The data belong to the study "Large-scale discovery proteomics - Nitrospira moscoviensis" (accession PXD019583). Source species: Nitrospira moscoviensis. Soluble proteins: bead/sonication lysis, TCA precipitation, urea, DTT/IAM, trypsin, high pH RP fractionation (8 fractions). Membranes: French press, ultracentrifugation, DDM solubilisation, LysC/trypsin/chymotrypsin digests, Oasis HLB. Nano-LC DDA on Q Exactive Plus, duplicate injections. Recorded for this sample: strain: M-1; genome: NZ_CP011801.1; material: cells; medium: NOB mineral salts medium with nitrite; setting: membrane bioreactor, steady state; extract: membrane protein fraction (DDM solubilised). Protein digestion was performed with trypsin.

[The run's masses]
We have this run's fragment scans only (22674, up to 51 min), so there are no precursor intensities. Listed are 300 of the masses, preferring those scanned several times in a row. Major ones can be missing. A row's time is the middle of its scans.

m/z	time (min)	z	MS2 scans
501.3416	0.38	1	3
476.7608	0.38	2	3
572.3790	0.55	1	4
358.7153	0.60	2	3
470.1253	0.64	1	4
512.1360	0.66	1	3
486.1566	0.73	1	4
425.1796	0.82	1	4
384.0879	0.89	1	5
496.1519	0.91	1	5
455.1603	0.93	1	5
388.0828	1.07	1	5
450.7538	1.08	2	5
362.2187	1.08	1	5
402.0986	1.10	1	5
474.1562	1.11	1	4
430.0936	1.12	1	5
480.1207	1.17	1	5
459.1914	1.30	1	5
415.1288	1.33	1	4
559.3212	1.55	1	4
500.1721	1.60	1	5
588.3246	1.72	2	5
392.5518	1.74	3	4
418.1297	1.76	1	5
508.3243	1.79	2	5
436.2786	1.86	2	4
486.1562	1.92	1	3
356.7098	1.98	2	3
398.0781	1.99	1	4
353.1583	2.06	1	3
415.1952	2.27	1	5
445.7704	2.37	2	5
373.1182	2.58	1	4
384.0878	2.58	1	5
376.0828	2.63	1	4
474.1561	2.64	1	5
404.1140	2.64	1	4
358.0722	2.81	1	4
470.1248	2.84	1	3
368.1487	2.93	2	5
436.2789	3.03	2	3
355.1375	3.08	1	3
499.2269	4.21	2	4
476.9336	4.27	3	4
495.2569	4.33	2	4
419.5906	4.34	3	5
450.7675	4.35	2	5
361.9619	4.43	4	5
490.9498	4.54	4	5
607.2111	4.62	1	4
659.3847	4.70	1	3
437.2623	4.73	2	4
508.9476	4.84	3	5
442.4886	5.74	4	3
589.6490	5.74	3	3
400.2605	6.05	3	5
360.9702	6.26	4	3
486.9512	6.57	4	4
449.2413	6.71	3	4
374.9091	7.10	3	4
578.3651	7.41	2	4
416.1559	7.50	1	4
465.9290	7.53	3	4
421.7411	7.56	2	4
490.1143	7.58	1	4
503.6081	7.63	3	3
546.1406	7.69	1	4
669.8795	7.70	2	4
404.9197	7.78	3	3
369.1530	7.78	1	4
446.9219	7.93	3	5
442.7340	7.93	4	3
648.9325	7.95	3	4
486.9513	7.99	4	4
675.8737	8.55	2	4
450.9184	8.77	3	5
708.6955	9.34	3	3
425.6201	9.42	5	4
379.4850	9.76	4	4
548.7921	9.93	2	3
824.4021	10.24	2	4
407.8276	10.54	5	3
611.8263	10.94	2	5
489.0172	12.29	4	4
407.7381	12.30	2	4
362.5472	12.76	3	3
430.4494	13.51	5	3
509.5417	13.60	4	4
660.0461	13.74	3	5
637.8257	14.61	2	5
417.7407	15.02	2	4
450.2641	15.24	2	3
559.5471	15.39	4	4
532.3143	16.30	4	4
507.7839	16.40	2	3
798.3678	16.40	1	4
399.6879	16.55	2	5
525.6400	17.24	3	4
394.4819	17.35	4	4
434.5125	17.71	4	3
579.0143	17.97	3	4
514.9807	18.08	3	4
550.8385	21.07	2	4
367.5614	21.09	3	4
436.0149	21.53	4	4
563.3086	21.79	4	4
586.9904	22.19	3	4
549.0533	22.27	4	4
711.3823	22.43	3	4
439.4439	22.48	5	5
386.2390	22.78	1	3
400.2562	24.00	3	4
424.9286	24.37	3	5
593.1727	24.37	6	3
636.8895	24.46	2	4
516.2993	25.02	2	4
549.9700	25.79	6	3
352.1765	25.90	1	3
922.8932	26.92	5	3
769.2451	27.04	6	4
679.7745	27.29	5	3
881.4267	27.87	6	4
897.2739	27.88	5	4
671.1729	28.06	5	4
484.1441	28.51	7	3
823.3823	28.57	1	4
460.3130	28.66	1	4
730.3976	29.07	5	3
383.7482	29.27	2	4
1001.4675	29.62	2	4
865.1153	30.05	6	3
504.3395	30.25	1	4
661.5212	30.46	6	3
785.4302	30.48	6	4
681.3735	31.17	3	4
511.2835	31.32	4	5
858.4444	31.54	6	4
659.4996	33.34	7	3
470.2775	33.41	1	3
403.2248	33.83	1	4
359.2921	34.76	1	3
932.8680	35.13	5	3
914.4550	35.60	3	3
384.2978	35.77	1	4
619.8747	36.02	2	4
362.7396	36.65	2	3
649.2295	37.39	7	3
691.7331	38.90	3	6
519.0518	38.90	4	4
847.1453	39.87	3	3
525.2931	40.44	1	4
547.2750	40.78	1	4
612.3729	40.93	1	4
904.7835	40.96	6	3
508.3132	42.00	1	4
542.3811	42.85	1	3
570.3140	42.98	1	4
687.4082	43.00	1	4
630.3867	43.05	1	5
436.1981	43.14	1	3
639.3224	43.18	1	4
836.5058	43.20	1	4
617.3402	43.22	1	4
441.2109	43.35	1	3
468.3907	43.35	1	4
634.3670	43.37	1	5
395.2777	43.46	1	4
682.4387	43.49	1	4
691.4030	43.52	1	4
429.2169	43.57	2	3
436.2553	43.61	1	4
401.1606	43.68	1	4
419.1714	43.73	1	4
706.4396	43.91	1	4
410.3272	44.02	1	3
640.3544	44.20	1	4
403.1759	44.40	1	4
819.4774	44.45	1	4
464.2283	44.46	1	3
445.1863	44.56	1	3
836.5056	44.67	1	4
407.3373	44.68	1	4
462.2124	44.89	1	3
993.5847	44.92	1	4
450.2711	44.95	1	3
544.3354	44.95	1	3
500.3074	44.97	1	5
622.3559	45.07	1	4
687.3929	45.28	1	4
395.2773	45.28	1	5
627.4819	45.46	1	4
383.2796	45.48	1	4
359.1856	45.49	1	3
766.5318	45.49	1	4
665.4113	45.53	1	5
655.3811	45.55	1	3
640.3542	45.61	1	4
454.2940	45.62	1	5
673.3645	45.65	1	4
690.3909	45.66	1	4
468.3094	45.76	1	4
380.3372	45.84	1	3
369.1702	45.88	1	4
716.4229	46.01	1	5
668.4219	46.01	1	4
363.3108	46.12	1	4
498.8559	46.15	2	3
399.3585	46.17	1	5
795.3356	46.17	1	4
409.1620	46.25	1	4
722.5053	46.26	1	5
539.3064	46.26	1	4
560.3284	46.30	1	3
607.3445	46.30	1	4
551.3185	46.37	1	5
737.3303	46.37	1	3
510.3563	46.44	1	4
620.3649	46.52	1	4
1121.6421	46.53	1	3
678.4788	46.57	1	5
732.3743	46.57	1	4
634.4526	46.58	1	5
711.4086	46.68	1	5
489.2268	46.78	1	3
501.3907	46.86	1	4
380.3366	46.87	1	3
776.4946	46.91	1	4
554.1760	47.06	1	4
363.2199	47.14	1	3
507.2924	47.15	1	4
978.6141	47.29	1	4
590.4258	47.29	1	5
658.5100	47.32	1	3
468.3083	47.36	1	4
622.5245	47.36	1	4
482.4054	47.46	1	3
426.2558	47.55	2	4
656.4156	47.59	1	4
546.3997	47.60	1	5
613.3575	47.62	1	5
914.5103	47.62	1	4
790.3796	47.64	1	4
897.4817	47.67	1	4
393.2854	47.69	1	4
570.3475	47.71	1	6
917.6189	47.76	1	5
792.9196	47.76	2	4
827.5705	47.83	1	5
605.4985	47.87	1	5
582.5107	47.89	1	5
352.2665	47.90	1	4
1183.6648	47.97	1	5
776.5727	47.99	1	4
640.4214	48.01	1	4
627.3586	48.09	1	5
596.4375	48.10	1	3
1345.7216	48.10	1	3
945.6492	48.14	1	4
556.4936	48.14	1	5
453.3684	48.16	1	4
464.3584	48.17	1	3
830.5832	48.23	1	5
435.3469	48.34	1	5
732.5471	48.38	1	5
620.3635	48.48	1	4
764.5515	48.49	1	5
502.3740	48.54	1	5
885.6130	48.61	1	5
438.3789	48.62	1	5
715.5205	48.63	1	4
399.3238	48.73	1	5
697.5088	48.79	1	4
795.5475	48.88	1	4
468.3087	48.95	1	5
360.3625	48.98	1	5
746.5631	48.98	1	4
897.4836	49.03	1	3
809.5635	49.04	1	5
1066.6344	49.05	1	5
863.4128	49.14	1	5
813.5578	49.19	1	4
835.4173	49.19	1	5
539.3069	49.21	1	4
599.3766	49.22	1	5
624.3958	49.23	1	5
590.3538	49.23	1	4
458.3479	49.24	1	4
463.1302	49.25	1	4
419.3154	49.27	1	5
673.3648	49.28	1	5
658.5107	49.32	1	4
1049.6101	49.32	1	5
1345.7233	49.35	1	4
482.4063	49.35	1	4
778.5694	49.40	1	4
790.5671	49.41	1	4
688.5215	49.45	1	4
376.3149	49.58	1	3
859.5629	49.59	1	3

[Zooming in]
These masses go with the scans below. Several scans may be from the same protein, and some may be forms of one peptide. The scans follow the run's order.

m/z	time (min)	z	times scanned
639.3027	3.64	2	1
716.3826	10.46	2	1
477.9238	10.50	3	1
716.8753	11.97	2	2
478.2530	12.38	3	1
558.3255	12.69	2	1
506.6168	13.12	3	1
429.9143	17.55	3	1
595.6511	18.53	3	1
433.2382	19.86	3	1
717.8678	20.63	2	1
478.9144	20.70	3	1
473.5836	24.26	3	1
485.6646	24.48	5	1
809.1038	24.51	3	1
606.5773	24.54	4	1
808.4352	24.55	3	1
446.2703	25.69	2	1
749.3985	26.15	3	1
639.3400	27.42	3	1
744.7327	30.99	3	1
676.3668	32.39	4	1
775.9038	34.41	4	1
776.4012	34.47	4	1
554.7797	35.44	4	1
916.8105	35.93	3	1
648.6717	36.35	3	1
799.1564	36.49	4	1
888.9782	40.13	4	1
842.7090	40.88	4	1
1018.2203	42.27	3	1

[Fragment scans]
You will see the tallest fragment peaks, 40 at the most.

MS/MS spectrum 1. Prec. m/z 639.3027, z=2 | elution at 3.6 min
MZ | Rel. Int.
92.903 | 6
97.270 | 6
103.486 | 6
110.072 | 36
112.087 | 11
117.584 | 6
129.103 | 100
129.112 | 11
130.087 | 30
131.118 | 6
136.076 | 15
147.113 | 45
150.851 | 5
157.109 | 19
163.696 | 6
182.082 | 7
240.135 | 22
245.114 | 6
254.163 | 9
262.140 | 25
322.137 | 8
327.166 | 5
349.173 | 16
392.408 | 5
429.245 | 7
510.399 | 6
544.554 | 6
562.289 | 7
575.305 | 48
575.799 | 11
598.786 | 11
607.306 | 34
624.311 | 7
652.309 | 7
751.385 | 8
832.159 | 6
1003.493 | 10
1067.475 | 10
Proposed peptides:
1. RPPM[+15.9949]AM[+15.9949]VNSDK (very high)
From: Isocitrate dehydrogenase [NADP] (idh, A0A0K2G8E9)
Peak identities: immonium R-NH3 112.09; y(1)-H2O 129.10; a(1) 129.11; y(1)-NH3 130.09; y(1) 147.11; y(2)-NH3 245.11; b(2) 254.16; y(2) 262.14; y(3) 349.17; y(5) 562.29; precursor-CH4SO 2+ 607.31

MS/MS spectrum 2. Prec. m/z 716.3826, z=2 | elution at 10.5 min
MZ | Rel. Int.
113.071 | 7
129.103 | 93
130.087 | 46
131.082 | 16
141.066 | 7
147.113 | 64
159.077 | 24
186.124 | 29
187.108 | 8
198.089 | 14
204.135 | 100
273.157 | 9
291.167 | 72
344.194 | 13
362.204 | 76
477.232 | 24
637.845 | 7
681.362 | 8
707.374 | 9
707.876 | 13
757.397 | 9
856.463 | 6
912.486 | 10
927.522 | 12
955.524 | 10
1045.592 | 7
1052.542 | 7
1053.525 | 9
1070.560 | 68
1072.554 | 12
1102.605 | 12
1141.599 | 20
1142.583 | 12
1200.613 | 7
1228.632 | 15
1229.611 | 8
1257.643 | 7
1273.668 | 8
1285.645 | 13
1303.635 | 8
Proposed peptides:
1. ASGNGTIRVVDASGK (very high)
From: Isocitrate dehydrogenase [NADP] (idh, A0A0K2G8E9)
Peak identities: y(1)-H2O 129.10; y(1)-NH3 130.09; a(2) 131.08; b(2)-H2O 141.07; y(1) 147.11; b(2) 159.08; y(2)-H2O 186.12; y(2)-NH3 187.11; b(3)-H2O 198.09; y(2) 204.14; y(3)-H2O 273.16; y(3) 291.17; y(4)-H2O 344.19; y(4) 362.20; y(5) 477.23; precursor-H2O 2+ 707.37; precursor-NH3 2+ 707.88; b(8) 757.40; b(9) 856.46; y(9)-NH3 927.52; b(11)-H2O 1052.54; b(11)-NH3 1053.53; b(11) 1070.56; b(12) 1141.60; b(13) 1228.63; b(14) 1285.65

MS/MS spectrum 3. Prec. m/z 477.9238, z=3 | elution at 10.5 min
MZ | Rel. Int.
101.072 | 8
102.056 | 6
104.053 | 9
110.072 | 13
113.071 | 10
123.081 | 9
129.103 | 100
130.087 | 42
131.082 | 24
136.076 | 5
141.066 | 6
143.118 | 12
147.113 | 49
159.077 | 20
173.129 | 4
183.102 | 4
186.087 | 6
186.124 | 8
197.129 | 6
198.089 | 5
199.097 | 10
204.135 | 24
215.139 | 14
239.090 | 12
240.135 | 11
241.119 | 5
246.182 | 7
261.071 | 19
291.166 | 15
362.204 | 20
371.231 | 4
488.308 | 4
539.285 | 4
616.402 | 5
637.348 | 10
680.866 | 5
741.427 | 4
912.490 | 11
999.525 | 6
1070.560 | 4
Same neutral mass as scan 2, in a different charge state and at about the same time. The peaks in common include scan 2's b(2), b(11), y(1), y(2), y(3) and y(4).
Proposed peptides:
1. ASGNGTIRVVDASGK (high)
From: Isocitrate dehydrogenase [NADP] (idh, A0A0K2G8E9)
Peak identities: y(1)-H2O 129.10; y(1)-NH3 130.09; a(2) 131.08; b(2)-H2O 141.07; y(1) 147.11; b(2) 159.08; y(2)-H2O 186.12; internal TI-H2O 197.13; b(3)-H2O 198.09; y(2) 204.14; internal TI 215.14; y(3) 291.17; y(4) 362.20; y(13) 2+ 637.35; y(14) 2+ 680.87; b(11) 1070.56

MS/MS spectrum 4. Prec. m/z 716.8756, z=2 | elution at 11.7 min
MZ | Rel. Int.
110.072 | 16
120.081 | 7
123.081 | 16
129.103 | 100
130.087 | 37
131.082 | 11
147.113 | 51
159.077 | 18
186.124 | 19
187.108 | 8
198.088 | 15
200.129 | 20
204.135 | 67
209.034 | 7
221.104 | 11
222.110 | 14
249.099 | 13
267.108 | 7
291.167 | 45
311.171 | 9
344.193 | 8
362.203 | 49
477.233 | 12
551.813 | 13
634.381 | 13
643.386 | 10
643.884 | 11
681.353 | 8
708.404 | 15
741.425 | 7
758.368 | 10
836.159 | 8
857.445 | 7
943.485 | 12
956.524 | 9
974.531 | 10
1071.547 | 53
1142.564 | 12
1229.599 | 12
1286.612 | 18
Relative to scan 2, the neutral mass is about 0.99 Da heavier. Shared peaks include that scan's b(2), y(1), y(2), y(3), y(4) and y(5). Moved by the same mass: that scan's b(8) to 758.37, b(9) to 857.45, b(11) to 1071.55, b(12) to 1142.56, b(13) to 1229.60.
Proposed peptides:
1. ASGN[+0.9840]GTIRVVDASGK (very high)
From: Isocitrate dehydrogenase [NADP] (idh, A0A0K2G8E9)
Peak identities: y(1)-H2O 129.10; y(1)-NH3 130.09; a(2) 131.08; y(1) 147.11; b(2) 159.08; y(2)-H2O 186.12; y(2)-NH3 187.11; b(3)-H2O 198.09; y(2) 204.14; y(3) 291.17; y(4)-H2O 344.19; y(4) 362.20; y(5) 477.23; y(11) 2+ 551.81; y(14) 2+ 681.35; b(8) 758.37; b(9) 857.45; b(10) 956.52; b(11) 1071.55; b(12) 1142.56; b(13) 1229.60; b(14) 1286.61

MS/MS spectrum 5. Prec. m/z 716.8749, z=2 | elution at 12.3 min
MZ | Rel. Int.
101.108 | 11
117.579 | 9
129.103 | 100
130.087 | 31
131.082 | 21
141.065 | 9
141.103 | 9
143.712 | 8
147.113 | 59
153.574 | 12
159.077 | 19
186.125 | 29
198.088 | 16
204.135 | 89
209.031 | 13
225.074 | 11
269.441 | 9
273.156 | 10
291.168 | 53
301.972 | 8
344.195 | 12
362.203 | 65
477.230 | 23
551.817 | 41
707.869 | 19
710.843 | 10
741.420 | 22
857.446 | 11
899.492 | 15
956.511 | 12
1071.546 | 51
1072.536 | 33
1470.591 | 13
The same precursor as scan 4. Shared peaks include that scan's b(10), b(11), y(1), y(2), y(3), y(4), y(5) and y(11) 2+.
Proposed peptides:
1. ASGN[+0.9840]GTIRVVDASGK (very high)
From: Isocitrate dehydrogenase [NADP] (idh, A0A0K2G8E9)
Peak identities: immonium K 101.11; y(1)-H2O 129.10; y(1)-NH3 130.09; a(2) 131.08; b(2)-H2O 141.07; y(1) 147.11; b(2) 159.08; y(2)-H2O 186.13; b(3)-H2O 198.09; y(2) 204.14; y(3)-H2O 273.16; y(3) 291.17; y(4)-H2O 344.20; y(4) 362.20; y(5) 477.23; y(11) 2+ 551.82; precursor-H2O 2+ 707.87; b(9) 857.45; b(10) 956.51; b(11) 1071.55

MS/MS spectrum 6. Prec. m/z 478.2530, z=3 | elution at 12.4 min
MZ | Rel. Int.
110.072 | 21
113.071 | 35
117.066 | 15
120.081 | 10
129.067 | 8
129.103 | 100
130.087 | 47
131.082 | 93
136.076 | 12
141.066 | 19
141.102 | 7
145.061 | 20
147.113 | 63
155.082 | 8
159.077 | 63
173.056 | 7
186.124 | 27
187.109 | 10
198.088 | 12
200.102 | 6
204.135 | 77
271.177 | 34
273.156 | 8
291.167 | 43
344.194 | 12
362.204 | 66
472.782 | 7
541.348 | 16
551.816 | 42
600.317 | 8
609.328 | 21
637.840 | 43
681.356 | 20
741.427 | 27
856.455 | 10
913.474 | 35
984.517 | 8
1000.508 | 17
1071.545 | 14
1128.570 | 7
The same neutral mass as scan 4, at another charge. Shared peaks include scan 4's b(2), b(11), y(1), y(2), y(3), y(4), y(11) 2+ and y(14) 2+.
Proposed peptides:
1. ASGN[+0.9840]GTIRVVDASGK (very high)
From: Isocitrate dehydrogenase [NADP] (idh, A0A0K2G8E9)
Peak identities: internal SG-CO 117.07; y(1)-H2O 129.10; y(1)-NH3 130.09; a(2) 131.08; b(2)-H2O 141.07; internal SG 145.06; y(1) 147.11; b(2) 159.08; internal GN[+0.9840] 173.06; y(2)-H2O 186.12; y(2)-NH3 187.11; b(3)-H2O 198.09; y(2) 204.14; y(3)-H2O 273.16; y(3) 291.17; y(4)-H2O 344.19; y(4) 362.20; y(9) 2+ 472.78; y(11) 2+ 551.82; y(12) 2+ 609.33; y(13) 2+ 637.84; y(14) 2+ 681.36; b(11) 1071.55

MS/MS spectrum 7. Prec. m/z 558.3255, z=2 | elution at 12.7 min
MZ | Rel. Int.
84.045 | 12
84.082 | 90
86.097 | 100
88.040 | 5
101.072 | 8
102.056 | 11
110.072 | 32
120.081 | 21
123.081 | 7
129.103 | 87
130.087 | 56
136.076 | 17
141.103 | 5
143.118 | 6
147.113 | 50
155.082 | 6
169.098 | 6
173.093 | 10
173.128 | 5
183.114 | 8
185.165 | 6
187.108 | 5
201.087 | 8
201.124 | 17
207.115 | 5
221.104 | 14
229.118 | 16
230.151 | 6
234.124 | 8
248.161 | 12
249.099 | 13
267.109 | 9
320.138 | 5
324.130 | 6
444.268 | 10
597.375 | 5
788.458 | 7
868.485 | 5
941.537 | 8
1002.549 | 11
Proposed peptides:
1. LDVLRSPSTK (very high)
From: ATP-binding protein (NITMOv2_0506, A0A0K2G8N2)
Peak identities: immonium K-NH3 84.08; immonium L/I 86.10; immonium D 88.04; y(1)-H2O 129.10; y(1)-NH3 130.09; y(1) 147.11; a(2) 201.12; b(2) 229.12; y(2)-H2O 230.15; y(2) 248.16; y(8) 2+ 444.27; b(5) 597.38; y(7) 788.46; b(8) 868.49; y(9) 1002.55

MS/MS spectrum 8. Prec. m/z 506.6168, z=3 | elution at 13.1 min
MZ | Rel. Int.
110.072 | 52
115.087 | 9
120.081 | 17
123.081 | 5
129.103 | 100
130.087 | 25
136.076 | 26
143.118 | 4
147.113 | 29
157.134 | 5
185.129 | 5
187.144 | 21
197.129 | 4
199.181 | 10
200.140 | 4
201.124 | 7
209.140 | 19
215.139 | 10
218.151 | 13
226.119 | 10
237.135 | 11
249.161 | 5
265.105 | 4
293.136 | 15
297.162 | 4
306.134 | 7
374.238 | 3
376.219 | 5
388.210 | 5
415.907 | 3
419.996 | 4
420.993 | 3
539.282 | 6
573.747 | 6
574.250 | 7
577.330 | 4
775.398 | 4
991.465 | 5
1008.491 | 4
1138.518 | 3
Proposed peptides:
1. KTLIATDVHYSAAK (high)
From: DUF5666 domain-containing protein (NITMOv2_0572, A0A0K2G7S6)
Peak identities: immonium H 110.07; y(1)-H2O 129.10; y(1)-NH3 130.09; immonium Y 136.08; y(1) 147.11; y(2)-H2O 200.14; y(2)-NH3 201.12; y(2) 218.15; y(4) 376.22; y(7) 2+ 388.21; y(5) 539.28; y(7) 775.40; y(9) 991.47

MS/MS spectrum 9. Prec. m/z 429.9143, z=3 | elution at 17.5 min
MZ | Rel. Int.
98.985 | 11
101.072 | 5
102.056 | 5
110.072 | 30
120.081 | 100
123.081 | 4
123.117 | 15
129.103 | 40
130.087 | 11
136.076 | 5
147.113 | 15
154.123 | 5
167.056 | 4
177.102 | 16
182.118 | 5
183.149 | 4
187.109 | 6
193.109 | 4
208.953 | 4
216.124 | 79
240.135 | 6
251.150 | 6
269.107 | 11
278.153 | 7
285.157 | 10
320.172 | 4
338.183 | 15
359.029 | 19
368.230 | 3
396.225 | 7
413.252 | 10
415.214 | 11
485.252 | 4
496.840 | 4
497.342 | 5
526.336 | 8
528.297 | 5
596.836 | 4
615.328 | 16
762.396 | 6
Proposed peptides:
1. KQGVLFSLHMK (very high)
From: Isocitrate dehydrogenase [NADP] (idh, A0A0K2G8E9)
Peak identities: immonium Q 101.07; immonium H 110.07; immonium F 120.08; y(1)-H2O 129.10; y(1)-NH3 130.09; y(1) 147.11; b(2)-NH3 240.14; internal LH 251.15; internal HM 269.11; y(2) 278.15; internal QGV 285.16; internal SLH-H2O 320.17; internal SLH 338.18; b(4)-NH3 396.23; b(4) 413.25; y(3) 415.21; internal FSLH 485.25; b(5) 526.34; y(4) 528.30; y(5) 615.33; y(6) 762.40

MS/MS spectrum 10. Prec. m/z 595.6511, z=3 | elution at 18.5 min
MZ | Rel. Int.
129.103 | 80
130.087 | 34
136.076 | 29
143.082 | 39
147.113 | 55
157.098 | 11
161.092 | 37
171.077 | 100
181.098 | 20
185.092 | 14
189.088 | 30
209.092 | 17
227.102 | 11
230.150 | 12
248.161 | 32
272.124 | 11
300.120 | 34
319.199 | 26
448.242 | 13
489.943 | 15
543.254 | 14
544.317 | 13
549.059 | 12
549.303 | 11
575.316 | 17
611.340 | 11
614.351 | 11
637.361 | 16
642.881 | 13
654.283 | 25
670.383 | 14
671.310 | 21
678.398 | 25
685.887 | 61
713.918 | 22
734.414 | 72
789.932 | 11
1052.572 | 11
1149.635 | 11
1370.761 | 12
Proposed peptides:
1. STEPPSVGDRVVIEATK (very high)
From: DUF5666 domain-containing protein (NITMOv2_0572, A0A0K2G7S6)
Peak identities: y(1)-H2O 129.10; y(1)-NH3 130.09; y(1) 147.11; internal VG 157.10; a(2) 161.09; b(2)-H2O 171.08; internal PS 185.09; b(2) 189.09; internal EP-H2O 209.09; internal EP 227.10; y(2)-H2O 230.15; y(2) 248.16; internal VGD 272.12; b(3)-H2O 300.12; y(3) 319.20; y(4) 448.24; y(14) 3+ 489.94; y(12) 2+ 637.36; y(13) 2+ 685.89; y(14) 2+ 734.41; y(15)-H2O 2+ 789.93; y(13) 1370.76

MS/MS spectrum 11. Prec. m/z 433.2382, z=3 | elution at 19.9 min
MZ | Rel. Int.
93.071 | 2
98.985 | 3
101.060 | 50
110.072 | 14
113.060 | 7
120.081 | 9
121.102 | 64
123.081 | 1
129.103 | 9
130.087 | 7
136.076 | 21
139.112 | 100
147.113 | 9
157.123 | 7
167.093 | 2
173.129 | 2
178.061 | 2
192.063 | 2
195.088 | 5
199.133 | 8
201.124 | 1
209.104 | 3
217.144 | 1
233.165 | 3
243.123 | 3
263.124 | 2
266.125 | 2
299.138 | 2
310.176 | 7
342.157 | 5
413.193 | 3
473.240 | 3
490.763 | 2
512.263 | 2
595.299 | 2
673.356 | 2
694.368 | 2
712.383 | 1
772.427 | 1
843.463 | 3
Proposed peptides:
1. IFGHAVTVYYK (very high)
From: Isocitrate dehydrogenase [NADP] (idh, A0A0K2G8E9)
Peak identities: immonium H 110.07; immonium F 120.08; y(1)-H2O 129.10; y(1)-NH3 130.09; immonium Y 136.08; y(1) 147.11; a(2) 233.17; internal GHA 266.13; y(2) 310.18; internal FGH 342.16; internal FGHA 413.19; y(3) 473.24; y(8) 2+ 490.76; y(5) 673.36; y(6) 772.43; y(7) 843.46

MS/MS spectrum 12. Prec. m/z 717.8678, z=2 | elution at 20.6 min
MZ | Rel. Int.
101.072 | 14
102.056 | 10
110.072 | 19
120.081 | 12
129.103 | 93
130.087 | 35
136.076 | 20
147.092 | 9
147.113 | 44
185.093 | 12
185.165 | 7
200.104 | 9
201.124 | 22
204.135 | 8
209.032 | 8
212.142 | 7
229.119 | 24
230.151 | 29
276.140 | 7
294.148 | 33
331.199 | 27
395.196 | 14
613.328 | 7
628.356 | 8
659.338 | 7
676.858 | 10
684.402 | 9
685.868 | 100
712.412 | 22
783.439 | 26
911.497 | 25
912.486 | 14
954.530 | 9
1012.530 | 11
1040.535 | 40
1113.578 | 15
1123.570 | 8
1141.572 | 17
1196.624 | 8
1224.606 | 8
Proposed peptides:
1. DLVREVAQETM[+15.9949]K (very high)
From: Pyruvate, phosphate dikinase (ppdK, A0A0K2GF53)
Peak identities: immonium Q 101.07; immonium E 102.06; y(1)-H2O 129.10; y(1)-NH3 130.09; y(1) 147.11; a(2) 201.12; b(2) 229.12; y(2)-CH4SO 230.15; y(2)-H2O 276.14; y(2) 294.15; y(3)-CH4SO 331.20; y(3) 395.20; b(5) 613.33; y(6)-CH4SO 659.34; a(6) 684.40; precursor-CH4SO 2+ 685.87; b(6) 712.41; b(7) 783.44; b(8) 911.50; b(9) 1040.54; b(10)-H2O 1123.57; b(10) 1141.57

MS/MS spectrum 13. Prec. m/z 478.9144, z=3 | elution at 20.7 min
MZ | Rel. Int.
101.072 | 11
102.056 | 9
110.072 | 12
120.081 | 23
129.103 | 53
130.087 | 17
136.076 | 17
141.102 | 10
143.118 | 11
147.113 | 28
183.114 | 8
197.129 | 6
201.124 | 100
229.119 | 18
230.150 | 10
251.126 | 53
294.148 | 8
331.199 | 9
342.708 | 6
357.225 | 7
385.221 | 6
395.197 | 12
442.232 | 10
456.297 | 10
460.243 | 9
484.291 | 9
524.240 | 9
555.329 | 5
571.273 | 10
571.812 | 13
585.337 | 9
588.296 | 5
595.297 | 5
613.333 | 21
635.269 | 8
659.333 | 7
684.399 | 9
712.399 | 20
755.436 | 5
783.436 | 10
Same neutral mass as scan 12, in a different charge state and at about the same time. Recurring here: that scan's b(2), b(5), b(6), b(7), y(1), y(2) and y(3).
Proposed peptides:
1. DLVREVAQETM[+15.9949]K (very high)
From: Pyruvate, phosphate dikinase (ppdK, A0A0K2GF53)
Peak identities: immonium Q 101.07; immonium E 102.06; y(1)-H2O 129.10; y(1)-NH3 130.09; y(1) 147.11; a(2) 201.12; b(2) 229.12; y(2)-CH4SO 230.15; y(2) 294.15; y(3)-CH4SO 331.20; internal VRE 385.22; y(3) 395.20; a(4) 456.30; y(4)-CH4SO 460.24; b(4) 484.29; y(4) 524.24; a(5) 585.34; y(5)-CH4SO 588.30; y(10)-NH3 2+ 595.30; b(5) 613.33; y(5)-NH3 635.27; y(6)-CH4SO 659.33; b(6) 712.40; b(7) 783.44

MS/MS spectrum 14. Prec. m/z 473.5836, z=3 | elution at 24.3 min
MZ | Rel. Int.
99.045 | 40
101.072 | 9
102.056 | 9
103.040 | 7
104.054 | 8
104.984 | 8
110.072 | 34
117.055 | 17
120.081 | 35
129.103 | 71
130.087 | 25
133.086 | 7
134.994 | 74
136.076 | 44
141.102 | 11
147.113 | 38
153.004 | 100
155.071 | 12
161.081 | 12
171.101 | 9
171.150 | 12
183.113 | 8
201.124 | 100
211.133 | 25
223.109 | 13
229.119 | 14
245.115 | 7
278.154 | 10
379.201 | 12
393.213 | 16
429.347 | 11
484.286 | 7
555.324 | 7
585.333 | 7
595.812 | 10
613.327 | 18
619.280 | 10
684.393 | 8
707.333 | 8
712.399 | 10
Relative to scan 12, the neutral mass is about 15.99 Da lighter. Recurring here: that scan's b(2), b(5), b(6) and y(1). Moved by the same mass: that scan's y(2) to 278.15, y(3) to 379.20.
Proposed peptides:
1. DLVREVAQETMK (very high)
From: Pyruvate, phosphate dikinase (ppdK, A0A0K2GF53)
Peak identities: immonium Q 101.07; immonium E 102.06; immonium M 104.05; y(1)-H2O 129.10; y(1)-NH3 130.09; y(1) 147.11; a(2) 201.12; b(2) 229.12; y(2) 278.15; y(3) 379.20; b(4) 484.29; a(5) 585.33; y(10) 2+ 595.81; b(5) 613.33; y(5)-NH3 619.28; y(6) 707.33; b(6) 712.40

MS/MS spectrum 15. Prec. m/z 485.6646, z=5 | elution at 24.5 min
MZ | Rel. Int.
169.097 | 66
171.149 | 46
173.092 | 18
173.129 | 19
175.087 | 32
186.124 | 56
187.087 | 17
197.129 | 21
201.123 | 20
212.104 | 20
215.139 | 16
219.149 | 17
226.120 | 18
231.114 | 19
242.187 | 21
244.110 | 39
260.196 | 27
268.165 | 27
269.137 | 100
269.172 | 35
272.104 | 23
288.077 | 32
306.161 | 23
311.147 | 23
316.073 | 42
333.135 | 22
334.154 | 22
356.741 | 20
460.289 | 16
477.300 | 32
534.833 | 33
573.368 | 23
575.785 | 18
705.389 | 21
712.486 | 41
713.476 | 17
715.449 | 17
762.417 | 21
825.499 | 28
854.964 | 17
Proposed peptides:
1. ATGAPAVFWLNKDRAHDAELIK as its M+1 isotope (low)
From: Isocitrate dehydrogenase [NADP] (idh, A0A0K2G8E9), if the peptide is right
Peak identities: b(2) 173.09; b(3)-H2O 212.10; y(2)-H2O 242.19; y(2) 260.20; y(5) 573.37; y(10)-NH3 2+ 575.79; y(12) 2+ 705.39; y(14) 2+ 854.96

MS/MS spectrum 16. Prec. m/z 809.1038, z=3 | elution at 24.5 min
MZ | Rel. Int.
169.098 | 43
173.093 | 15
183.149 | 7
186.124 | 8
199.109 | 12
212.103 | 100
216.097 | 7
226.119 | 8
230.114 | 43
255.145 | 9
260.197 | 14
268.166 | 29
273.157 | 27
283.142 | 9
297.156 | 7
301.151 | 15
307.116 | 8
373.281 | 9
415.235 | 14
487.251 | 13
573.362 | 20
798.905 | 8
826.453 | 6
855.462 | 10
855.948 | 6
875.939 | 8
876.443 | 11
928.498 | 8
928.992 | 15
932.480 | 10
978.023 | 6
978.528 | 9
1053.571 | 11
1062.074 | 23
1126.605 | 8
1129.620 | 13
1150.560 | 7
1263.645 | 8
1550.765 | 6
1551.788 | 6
Proposed peptides:
1. ATGAPAVFWLNKDRAHDAELIK as its M+2 isotope (high)
From: Isocitrate dehydrogenase [NADP] (idh, A0A0K2G8E9)
Peak identities: internal AP 169.10; b(2) 173.09; b(3)-H2O 212.10; internal GAP 226.12; b(3) 230.11; y(2) 260.20; internal PAV 268.17; a(4) 273.16; b(4)-H2O 283.14; internal GAPA 297.16; b(4) 301.15; y(3) 373.28; internal PAVF 415.24; y(5) 573.36; y(15) 2+ 928.50; y(15) 2+ 13C 928.99; y(16) 2+ 978.02; y(16) 2+ 13C 978.53; y(18)-NH3 2+ 1053.57; y(18) 2+ 1062.07

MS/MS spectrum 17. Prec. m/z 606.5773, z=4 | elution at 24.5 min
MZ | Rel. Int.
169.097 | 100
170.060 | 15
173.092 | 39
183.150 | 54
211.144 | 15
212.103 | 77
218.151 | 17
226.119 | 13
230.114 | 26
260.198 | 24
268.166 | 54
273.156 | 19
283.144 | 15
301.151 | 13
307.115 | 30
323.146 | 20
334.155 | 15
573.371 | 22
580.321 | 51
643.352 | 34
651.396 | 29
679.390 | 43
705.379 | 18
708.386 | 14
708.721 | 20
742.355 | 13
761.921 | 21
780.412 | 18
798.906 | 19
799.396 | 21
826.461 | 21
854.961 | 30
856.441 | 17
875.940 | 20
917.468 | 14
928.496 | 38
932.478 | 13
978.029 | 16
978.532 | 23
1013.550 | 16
Proposed peptides:
1. ATGAPAVFWLNKDRAHDAELIK (very high)
From: Isocitrate dehydrogenase [NADP] (idh, A0A0K2G8E9)
Peak identities: b(2) 173.09; b(3)-H2O 212.10; internal GAP 226.12; b(3) 230.11; y(2) 260.20; internal PAV 268.17; a(4) 273.16; b(4)-H2O 283.14; b(4) 301.15; y(12) 2+ 705.38; y(18) 3+ 708.39; y(18) 3+ 13C 708.72; y(13) 2+ 761.92; y(14) 2+ 854.96; y(15) 2+ 928.50; y(16) 2+ 978.03; y(16) 2+ 13C 978.53; y(17) 2+ 1013.55

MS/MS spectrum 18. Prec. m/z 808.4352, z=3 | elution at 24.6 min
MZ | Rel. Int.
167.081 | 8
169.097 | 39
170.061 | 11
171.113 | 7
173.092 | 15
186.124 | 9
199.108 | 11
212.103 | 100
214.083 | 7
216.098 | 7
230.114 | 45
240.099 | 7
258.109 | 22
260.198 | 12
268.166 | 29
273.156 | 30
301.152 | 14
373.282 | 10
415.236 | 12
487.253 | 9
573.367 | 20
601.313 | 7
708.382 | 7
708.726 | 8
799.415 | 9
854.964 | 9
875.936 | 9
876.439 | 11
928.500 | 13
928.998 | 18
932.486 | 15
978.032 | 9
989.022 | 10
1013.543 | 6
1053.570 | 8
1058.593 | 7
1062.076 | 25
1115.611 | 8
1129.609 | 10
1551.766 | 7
The same neutral mass as scan 17, at another charge and at about the same time. Recurring here: that scan's b(2), b(3), b(4), y(2), y(14) 2+, y(15) 2+, y(16) 2+ and y(17) 2+.
Proposed peptides:
1. ATGAPAVFWLNKDRAHDAELIK (high)
From: Isocitrate dehydrogenase [NADP] (idh, A0A0K2G8E9)
Peak identities: internal AP 169.10; internal AV 171.11; b(2) 173.09; b(3)-H2O 212.10; b(3) 230.11; y(2) 260.20; internal PAV 268.17; a(4) 273.16; b(4) 301.15; y(3) 373.28; internal PAVF 415.24; y(5) 573.37; internal PAVFW 601.31; y(14) 2+ 854.96; y(15) 2+ 928.50; y(15) 2+ 13C 929.00; y(16) 2+ 978.03; y(17) 2+ 1013.54; y(18)-NH3 2+ 1053.57; y(18) 2+ 1062.08

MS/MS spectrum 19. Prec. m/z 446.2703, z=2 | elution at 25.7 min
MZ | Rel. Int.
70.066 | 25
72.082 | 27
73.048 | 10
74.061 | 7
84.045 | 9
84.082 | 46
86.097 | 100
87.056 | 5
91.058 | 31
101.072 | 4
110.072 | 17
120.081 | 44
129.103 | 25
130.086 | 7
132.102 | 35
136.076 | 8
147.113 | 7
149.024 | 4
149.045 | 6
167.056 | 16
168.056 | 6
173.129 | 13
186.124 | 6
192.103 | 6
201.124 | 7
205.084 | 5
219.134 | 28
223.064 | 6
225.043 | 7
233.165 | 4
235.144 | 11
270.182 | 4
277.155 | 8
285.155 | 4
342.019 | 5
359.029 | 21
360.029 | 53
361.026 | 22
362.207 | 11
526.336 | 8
Against scan 9, the neutral mass is about 396.20 Da lighter. The peaks in common include that scan's b(5). Shifted by that mass: that scan's y(4) to 132.10 (y(1) here), y(5) to 219.13 (y(2) here).
Proposed peptides:
1. KQGVLFSL (low)
From: Isocitrate dehydrogenase [NADP] (idh, A0A0K2G8E9), if the peptide is right
Peak identities: immonium V 72.08; immonium Q-NH3 84.05; immonium K-NH3 84.08; immonium L/I 86.10; immonium Q 101.07; immonium F 120.08; y(1) 132.10; y(2)-H2O 201.12; y(2) 219.13; internal GVL 270.18; internal QGV 285.16; b(5) 526.34

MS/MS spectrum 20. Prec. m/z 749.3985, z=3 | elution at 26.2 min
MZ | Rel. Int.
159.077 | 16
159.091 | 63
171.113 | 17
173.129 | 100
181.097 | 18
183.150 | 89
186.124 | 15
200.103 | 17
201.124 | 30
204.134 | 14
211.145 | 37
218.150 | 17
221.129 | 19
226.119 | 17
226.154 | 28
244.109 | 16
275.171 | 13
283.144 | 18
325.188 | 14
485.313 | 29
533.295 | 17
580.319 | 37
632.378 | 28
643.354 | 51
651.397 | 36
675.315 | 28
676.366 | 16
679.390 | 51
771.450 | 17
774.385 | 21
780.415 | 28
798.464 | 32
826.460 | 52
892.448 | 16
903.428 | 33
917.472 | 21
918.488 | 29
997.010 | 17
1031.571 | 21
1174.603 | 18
Proposed peptides:
1. REELM[+15.9949]VEIAQLELTGKDGAK (high)
From: Pyruvate, phosphate dikinase (ppdK, A0A0K2GF53)
Peak identities: y(2)-NH3 201.12; y(2) 218.15; y(3) 275.17; y(11) 2+ 580.32; b(5) 675.32; y(7) 676.37; y(8)-H2O 771.45; b(6) 774.39; b(7) 903.43; y(9) 918.49; y(10) 1031.57

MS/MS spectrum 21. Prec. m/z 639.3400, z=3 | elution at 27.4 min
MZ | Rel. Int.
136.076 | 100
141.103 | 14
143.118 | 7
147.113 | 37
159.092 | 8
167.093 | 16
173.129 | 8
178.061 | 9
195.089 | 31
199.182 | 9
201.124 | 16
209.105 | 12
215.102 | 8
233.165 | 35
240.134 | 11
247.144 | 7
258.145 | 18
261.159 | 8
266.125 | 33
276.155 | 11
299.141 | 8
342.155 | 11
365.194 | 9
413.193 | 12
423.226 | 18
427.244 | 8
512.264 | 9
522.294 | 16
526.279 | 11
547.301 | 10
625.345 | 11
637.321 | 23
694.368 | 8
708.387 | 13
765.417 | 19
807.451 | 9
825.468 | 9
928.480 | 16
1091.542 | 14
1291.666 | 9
Compared with scan 11, the neutral mass is about 618.31 Da heavier. Recurring here: that scan's y(1). Moved by the same mass: scan 11's y(2) to 928.48 (y(7) here), y(3) to 1091.54 (y(8) here), y(5) to 1291.67 (y(10) here).
Proposed peptides:
1. IFGHAVTVYYKDVFEK (very high)
From: Isocitrate dehydrogenase [NADP] (idh, A0A0K2G8E9)
Peak identities: immonium Y 136.08; y(1) 147.11; internal GH-CO 167.09; internal VT-CO 173.13; internal GH 195.09; internal VT 201.12; internal HA 209.11; internal DV 215.10; a(2) 233.17; internal VF 247.14; y(2)-H2O 258.15; b(2) 261.16; internal GHA 266.13; y(2) 276.16; internal FGH 342.16; internal GHAV 365.19; internal FGHA 413.19; y(3) 423.23; y(4) 522.29; b(5) 526.28; b(6) 625.35; y(5) 637.32; b(7)-H2O 708.39; y(6) 765.42; b(8)-H2O 807.45; b(8) 825.47; y(7) 928.48; y(8) 1091.54; y(10) 1291.67

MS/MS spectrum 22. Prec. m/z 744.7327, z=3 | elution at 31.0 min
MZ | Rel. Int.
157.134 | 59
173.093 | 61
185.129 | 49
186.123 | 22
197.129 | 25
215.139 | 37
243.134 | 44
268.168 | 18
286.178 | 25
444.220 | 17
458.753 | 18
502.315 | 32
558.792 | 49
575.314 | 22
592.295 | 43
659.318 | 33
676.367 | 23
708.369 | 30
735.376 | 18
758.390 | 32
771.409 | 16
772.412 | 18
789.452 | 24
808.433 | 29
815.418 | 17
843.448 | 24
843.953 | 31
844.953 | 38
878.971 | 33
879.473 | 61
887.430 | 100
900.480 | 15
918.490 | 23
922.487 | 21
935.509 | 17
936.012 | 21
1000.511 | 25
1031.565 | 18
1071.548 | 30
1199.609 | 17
Proposed peptides:
1. REELMVEIAQLELTGKDGAK as its M+2 isotope (very high)
From: Pyruvate, phosphate dikinase (ppdK, A0A0K2GF53)
Peak identities: b(7) 2+ 444.22; y(6) 575.31; b(5) 659.32; y(7) 676.37; b(6) 758.39; y(8)-NH3 772.41; y(8) 789.45; y(16)-NH3 2+ 843.45; y(16)-NH3 2+ 13C 843.95; b(7) 887.43; y(9)-H2O 900.48; y(9) 918.49; b(8) 1000.51; y(10) 1031.57; b(9) 1071.55; b(10) 1199.61

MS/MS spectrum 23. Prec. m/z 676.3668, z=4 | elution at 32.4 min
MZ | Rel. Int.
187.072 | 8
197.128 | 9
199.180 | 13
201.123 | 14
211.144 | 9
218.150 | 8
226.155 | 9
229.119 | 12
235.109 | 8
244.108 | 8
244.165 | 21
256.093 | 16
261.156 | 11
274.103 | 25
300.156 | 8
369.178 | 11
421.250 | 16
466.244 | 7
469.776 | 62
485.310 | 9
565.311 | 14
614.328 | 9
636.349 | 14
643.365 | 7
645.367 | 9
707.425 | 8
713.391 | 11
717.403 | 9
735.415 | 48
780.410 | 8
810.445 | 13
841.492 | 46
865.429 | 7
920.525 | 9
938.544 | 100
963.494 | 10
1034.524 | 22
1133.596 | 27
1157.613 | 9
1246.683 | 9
Proposed peptides:
1. GITNLHVPSDVIIDASMPPVIRDGGK as its M+1 isotope (high)
From: Isocitrate dehydrogenase [NADP] (idh, A0A0K2G8E9)
Peak identities: internal DA 187.07; internal VP 197.13; internal ID-CO 201.12; internal ID 229.12; a(3) 244.17; internal DAS-H2O 256.09; y(3) 261.16; internal DAS 274.10; internal IDA 300.16; b(4)-NH3 369.18; y(8) 2+ 421.25; internal TNLH 466.24; y(9) 2+ 469.78; y(12) 2+ 614.33; b(6) 636.35; y(6) 645.37; a(7) 707.43; b(7)-H2O 717.40; b(7) 735.42; y(8) 841.49; y(9)-H2O 920.53; y(9) 938.54; b(10) 1034.52; b(11) 1133.60; b(12) 1246.68

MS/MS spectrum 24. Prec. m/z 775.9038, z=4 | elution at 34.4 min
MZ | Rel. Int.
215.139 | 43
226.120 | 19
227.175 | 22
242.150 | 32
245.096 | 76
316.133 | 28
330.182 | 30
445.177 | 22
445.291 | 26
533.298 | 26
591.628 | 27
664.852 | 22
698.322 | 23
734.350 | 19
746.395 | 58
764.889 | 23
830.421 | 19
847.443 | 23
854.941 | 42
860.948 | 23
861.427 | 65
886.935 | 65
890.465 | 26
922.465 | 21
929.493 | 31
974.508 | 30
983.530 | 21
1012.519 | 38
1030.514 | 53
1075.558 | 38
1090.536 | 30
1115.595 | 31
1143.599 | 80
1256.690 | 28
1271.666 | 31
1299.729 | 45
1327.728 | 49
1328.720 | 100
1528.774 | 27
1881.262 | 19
Proposed peptides:
1. SGVDSLRDVTLLAPM[+15.9949]AEGPVTIDWDRAAK as its M+1 isotope (high)
From: ATP-binding protein (NITMOv2_0506, A0A0K2G8N2)
Peak identities: internal TL 215.14; b(3)-H2O 226.12; internal LL 227.18; internal PM[+15.9949] 245.10; internal APM[+15.9949] 316.13; internal PM[+15.9949]AE 445.18; y(4) 445.29; y(16) 3+ 591.63; y(12) 2+ 664.85; y(6) 746.40; y(14) 2+ 764.89; y(16)-CH4SO 2+ 854.94; y(7) 861.43; y(16) 2+ 886.94; y(17) 2+ 922.47; y(8) 974.51; b(10)-H2O 1012.52; b(10) 1030.51; y(9) 1075.56; b(11) 1143.60; b(12) 1256.69; y(11) 1271.67; a(13) 1299.73; b(13) 1327.73; y(12) 1328.72; y(14) 1528.77

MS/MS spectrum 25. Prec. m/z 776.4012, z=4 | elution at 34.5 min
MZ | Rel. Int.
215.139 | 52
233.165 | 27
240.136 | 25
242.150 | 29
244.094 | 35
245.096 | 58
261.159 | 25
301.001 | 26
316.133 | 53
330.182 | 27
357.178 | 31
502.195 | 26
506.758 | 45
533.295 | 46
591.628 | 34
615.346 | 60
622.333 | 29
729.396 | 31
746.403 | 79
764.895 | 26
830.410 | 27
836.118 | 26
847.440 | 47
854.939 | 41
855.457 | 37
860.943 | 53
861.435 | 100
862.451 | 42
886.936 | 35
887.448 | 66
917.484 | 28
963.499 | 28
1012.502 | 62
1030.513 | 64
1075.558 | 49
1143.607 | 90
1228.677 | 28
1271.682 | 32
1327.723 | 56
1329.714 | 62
Proposed peptides:
1. SGVDSLRDVTLLAPM[+15.9949]AEGPVTIDWDRAAK as its M+3 isotope (high)
From: ATP-binding protein (NITMOv2_0506, A0A0K2G8N2)
Peak identities: internal TL 215.14; internal PM[+15.9949] 245.10; internal APM[+15.9949] 316.13; b(10)-H2O 2+ 506.76; y(16) 3+ 591.63; y(6) 746.40; y(14) 2+ 764.90; b(8) 830.41; y(16)-CH4SO 2+ 854.94; y(7) 861.44; y(16) 2+ 886.94; b(19) 2+ 963.50; b(10)-H2O 1012.50; b(10) 1030.51; y(9) 1075.56; b(11) 1143.61; y(11) 1271.68; b(13) 1327.72

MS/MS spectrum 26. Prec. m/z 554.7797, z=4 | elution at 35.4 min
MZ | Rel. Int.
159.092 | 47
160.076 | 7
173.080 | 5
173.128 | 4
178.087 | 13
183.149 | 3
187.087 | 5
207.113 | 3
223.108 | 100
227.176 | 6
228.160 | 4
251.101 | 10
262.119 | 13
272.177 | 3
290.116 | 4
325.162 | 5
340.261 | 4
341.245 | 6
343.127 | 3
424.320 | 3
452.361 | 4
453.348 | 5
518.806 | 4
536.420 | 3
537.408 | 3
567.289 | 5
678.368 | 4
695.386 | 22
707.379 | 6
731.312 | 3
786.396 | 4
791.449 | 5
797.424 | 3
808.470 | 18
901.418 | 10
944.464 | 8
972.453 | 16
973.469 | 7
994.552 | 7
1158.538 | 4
Proposed peptides:
1. SYADWSRDLGAWLYRTQK (high)
From: ATP-binding protein (NITMOv2_0506, A0A0K2G8N2)
Peak identities: immonium W 159.09; a(2) 223.11; b(2) 251.10; y(5)-NH3 678.37; y(5) 695.39; y(6)-NH3 791.45; y(13) 2+ 797.42; y(6) 808.47; y(7) 994.55

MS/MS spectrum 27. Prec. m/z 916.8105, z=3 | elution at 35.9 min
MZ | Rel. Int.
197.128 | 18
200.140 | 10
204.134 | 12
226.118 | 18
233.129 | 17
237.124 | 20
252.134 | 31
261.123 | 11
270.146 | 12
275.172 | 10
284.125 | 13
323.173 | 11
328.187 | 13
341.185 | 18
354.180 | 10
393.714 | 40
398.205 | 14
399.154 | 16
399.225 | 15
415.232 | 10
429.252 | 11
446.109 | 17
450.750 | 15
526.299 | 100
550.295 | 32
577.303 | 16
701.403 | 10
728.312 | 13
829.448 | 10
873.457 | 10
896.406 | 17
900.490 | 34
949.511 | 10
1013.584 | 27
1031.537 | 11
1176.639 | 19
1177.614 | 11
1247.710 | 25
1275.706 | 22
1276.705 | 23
Proposed peptides:
1. VDLAVADLEPEPQQ[+0.9840]GAQFLTVPPGAGK (very low)
2. VDLAVADLEPEPQ[+0.9840]QGAQFLTVPPGAGK (very low)
3. VDLAVADLEPEPQQGAQ[+0.9840]FLTVPPGAGK (very low)
4. VDLAVADLEPEPQQGAQFLTVPPGAGK as its M+1 isotope (very low)
Either deamidation, or the instrument picked a heavier isotope.
From: ATP-binding protein (NITMOv2_0506, A0A0K2G8N2), if the peptide is right
Peak identities (first sequence): y(2) 204.13; internal PGA 226.12; internal PPG 252.13; y(3) 275.17; internal PPGA 323.17; b(3) 328.19; b(4) 399.23; y(6) 526.30

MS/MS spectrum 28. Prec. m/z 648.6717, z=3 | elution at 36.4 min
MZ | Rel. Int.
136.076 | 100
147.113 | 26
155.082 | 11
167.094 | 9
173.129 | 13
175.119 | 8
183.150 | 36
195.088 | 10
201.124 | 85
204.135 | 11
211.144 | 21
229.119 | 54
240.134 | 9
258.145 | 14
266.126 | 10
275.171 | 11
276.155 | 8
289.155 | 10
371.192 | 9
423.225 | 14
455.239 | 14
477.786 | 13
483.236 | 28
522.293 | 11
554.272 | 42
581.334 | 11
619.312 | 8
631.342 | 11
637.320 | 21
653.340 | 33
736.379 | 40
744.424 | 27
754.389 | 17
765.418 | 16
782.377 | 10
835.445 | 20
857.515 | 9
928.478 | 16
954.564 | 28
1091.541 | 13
Compared with scan 21, this peptide measures about 28.00 Da heavier. Shared peaks include scan 21's y(1), y(2), y(3), y(4), y(5), y(6), y(7) and y(8). Shifted by that mass: scan 21's b(2) to 289.16, b(5) to 554.27, b(6) to 653.34.
Proposed peptides:
1. [+27.9949]-IFGHAVTVYYKDVFEK (high)
From: Isocitrate dehydrogenase [NADP] (idh, A0A0K2G8E9)
Peak identities: immonium Y 136.08; y(1) 147.11; internal GH-CO 167.09; internal VT-CO 173.13; internal GH 195.09; internal VT 201.12; y(2)-H2O 258.15; internal GHA 266.13; y(2) 276.16; b(2) 289.16; y(3) 423.23; a(4) 455.24; b(4) 483.24; y(4) 522.29; b(5) 554.27; y(5)-H2O 619.31; y(5) 637.32; b(6) 653.34; b(7)-H2O 736.38; b(7) 754.39; y(6) 765.42; b(8)-H2O 835.45; y(7) 928.48; y(8) 1091.54

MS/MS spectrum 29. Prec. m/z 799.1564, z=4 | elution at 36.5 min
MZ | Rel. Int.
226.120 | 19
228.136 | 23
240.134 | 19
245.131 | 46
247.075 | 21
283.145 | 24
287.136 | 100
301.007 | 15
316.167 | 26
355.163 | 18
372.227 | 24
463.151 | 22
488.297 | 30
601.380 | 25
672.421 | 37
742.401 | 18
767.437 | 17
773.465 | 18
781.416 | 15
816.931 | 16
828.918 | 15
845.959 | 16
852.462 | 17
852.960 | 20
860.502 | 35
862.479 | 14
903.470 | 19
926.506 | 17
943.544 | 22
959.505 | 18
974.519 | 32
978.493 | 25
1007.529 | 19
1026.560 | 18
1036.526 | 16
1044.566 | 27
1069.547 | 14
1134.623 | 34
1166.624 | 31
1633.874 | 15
Proposed peptides:
1. TANIMDTDPFAVLDREGVGALM[+15.9949]STAIAGGRK (high)
From: Pyruvate, phosphate dikinase (ppdK, A0A0K2GF53)
Peak identities: internal VGA 228.14; b(3) 287.14; internal PFA 316.17; internal MDTD 463.15; y(5) 488.30; y(6) 601.38; y(7) 672.42; y(8) 773.47; y(9) 860.50; y(19) 2+ 959.51; y(10) 1007.53; y(21) 2+ 1044.57; y(23)-CH4SO 2+ 1134.62; y(23) 2+ 1166.62

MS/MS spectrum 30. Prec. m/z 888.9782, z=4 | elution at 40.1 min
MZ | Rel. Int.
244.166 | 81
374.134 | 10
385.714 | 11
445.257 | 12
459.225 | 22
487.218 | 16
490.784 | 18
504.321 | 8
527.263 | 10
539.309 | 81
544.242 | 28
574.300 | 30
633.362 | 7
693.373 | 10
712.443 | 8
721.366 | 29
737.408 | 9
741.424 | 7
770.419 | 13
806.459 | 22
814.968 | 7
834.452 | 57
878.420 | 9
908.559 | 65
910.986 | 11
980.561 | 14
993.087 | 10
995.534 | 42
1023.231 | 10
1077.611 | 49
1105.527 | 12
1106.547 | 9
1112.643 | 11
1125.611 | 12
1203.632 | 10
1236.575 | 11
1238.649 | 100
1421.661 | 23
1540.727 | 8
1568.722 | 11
Proposed peptides:
1. [-17.0265]-QDFIGLYREMQGFPVTIRLLDPPLHEFLPK (high)
From: Pyruvate, phosphate dikinase (ppdK, A0A0K2GF53)
Peak identities: y(2) 244.17; b(3) 374.13; y(6) 2+ 385.71; internal PPLH 445.26; a(4) 459.23; b(4) 487.22; y(8) 2+ 490.78; y(4) 504.32; internal LHEF 527.26; y(9) 2+ 539.31; b(5) 544.24; internal PPLHE 574.30; y(5) 633.36; internal PPLHEF 721.37; y(6) 770.42; y(8) 980.56; y(17) 2+ 993.09; y(9) 1077.61; b(9) 1105.53; b(10) 1236.58; b(21) 2+ 1238.65; b(12) 1421.66; a(13) 1540.73; b(13) 1568.72

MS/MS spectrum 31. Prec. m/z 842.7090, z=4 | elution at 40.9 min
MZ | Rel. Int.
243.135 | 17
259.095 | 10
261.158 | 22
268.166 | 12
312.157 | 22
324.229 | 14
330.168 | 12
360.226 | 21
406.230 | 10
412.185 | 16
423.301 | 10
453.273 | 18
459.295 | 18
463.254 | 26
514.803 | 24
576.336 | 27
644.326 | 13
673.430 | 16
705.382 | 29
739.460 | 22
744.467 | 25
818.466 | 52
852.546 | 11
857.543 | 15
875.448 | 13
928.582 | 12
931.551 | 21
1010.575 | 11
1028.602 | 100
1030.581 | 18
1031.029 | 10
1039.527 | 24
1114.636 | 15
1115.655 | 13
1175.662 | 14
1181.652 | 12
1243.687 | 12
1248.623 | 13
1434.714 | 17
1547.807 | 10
Proposed peptides:
1. EGKDTISVTGNVLRDYLTDLFPILEIGTSAK as its M+2 isotope (high)
From: Isocitrate dehydrogenase [NADP] (idh, A0A0K2G8E9)
Peak identities: internal LE 243.14; internal DTI-H2O 312.16; internal PIL 324.23; internal DTI 330.17; y(4) 406.23; b(4)-H2O 412.19; internal PILE 453.27; y(5) 463.25; y(10) 2+ 514.80; y(6) 576.34; b(6) 644.33; y(7) 705.38; y(8) 818.47; y(9) 931.55; y(10) 1028.60; b(19)-NH3 2+ 1031.03; b(19) 2+ 1039.53; y(11) 1175.66

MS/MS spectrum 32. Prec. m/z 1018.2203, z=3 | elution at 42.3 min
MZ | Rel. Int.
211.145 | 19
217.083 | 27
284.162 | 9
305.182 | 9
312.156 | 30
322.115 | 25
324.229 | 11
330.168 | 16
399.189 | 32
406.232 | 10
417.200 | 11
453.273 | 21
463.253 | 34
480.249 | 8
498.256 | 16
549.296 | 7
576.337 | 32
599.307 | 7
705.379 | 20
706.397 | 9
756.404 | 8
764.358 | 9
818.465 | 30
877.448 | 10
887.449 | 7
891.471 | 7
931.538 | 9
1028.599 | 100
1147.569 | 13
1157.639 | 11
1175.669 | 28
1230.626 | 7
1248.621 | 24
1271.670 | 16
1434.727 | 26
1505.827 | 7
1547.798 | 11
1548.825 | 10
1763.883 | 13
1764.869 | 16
Proposed peptides:
1. DTISVTGNVLRDYLTDLFPILEIGTSAK as its M+1 isotope (very high)
From: Isocitrate dehydrogenase [NADP] (idh, A0A0K2G8E9)
Peak identities: internal PI 211.15; b(2) 217.08; y(3) 305.18; b(3)-H2O 312.16; internal PIL 324.23; b(3) 330.17; b(4)-H2O 399.19; y(4) 406.23; b(4) 417.20; internal PILE 453.27; y(5) 463.25; b(5)-H2O 498.26; y(6) 576.34; b(6)-H2O 599.31; y(7) 705.38; y(8) 818.47; b(9) 887.45; y(9) 931.54; y(10) 1028.60; y(11) 1175.67; b(12) 1271.67; b(13) 1434.73; b(14) 1547.80; b(16) 1763.88

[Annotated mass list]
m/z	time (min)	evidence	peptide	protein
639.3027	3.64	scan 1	RPPM[+15.9949]AM[+15.9949]VNSDK	idh
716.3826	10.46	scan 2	ASGNGTIRVVDASGK	idh
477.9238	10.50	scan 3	ASGNGTIRVVDASGK	idh
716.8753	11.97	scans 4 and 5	ASGN[+0.9840]GTIRVVDASGK	idh
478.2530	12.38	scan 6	ASGN[+0.9840]GTIRVVDASGK	idh
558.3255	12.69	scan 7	LDVLRSPSTK	ATP-binding protein (A0A0K2G8N2)
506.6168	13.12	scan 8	KTLIATDVHYSAAK	DUF5666 domain-containing protein (A0A0K2G7S6)
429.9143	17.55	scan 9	KQGVLFSLHMK	idh
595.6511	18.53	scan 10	STEPPSVGDRVVIEATK	DUF5666 domain-containing protein (A0A0K2G7S6)
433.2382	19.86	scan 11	IFGHAVTVYYK	idh
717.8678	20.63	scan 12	DLVREVAQETM[+15.9949]K	ppdK
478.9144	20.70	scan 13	DLVREVAQETM[+15.9949]K	ppdK
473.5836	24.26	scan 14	DLVREVAQETMK	ppdK
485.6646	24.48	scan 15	ATGAPAVFWLNKDRAHDAELIK as its M+1 isotope (uncertain)	idh, if the peptide is right
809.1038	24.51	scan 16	ATGAPAVFWLNKDRAHDAELIK as its M+2 isotope	idh
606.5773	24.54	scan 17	ATGAPAVFWLNKDRAHDAELIK	idh
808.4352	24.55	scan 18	ATGAPAVFWLNKDRAHDAELIK	idh
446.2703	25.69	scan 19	KQGVLFSL (uncertain)	idh, if the peptide is right
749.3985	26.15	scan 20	REELM[+15.9949]VEIAQLELTGKDGAK	ppdK
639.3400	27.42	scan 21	IFGHAVTVYYKDVFEK	idh
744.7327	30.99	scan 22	REELMVEIAQLELTGKDGAK as its M+2 isotope	ppdK
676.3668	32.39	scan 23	GITNLHVPSDVIIDASMPPVIRDGGK as its M+1 isotope	idh
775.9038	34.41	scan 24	SGVDSLRDVTLLAPM[+15.9949]AEGPVTIDWDRAAK as its M+1 isotope	ATP-binding protein (A0A0K2G8N2)
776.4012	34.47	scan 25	SGVDSLRDVTLLAPM[+15.9949]AEGPVTIDWDRAAK as its M+3 isotope	ATP-binding protein (A0A0K2G8N2)
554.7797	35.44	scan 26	SYADWSRDLGAWLYRTQK	ATP-binding protein (A0A0K2G8N2)
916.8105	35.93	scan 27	VDLAVADLEPEPQQ[+0.9840]GAQFLTVPPGAGK (only a guess)	ATP-binding protein (A0A0K2G8N2), if the peptide is right
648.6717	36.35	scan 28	[+27.9949]-IFGHAVTVYYKDVFEK	idh
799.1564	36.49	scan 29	TANIMDTDPFAVLDREGVGALM[+15.9949]STAIAGGRK	ppdK
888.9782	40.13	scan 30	[-17.0265]-QDFIGLYREMQGFPVTIRLLDPPLHEFLPK	ppdK
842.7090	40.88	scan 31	EGKDTISVTGNVLRDYLTDLFPILEIGTSAK as its M+2 isotope	idh
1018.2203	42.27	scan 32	DTISVTGNVLRDYLTDLFPILEIGTSAK as its M+1 isotope	idh

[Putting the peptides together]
- Scans 1, 2, 3, 4, 5, 6, 9, 11, 16, 17, 18, 21, 23, 28, 31 and 32: 9 peptides of Isocitrate dehydrogenase [NADP] (idh, A0A0K2G8E9). These scans cover residues 246-256, 267-282, 327-363, 430-444, 480-501 and 535-565 of its 743 residues. Scans 15 and 19 may belong here too.
- Scans 7, 24, 25 and 26: 3 peptides of ATP-binding protein (NITMOv2_0506, A0A0K2G8N2). These scans cover residues 561-589 and 619-646 of its 832 residues. Scan 27 may belong here too.
- Scans 8 and 10: 2 peptides of DUF5666 domain-containing protein (NITMOv2_0572, A0A0K2G7S6). These scans cover residues 67-83 and 89-102 of its 110 residues.
- Scans 12, 13, 14, 20, 22, 29 and 30: 4 peptides of Pyruvate, phosphate dikinase (ppdK, A0A0K2GF53). These scans cover residues 618-667, 744-755 and 816-846 of its 935 residues.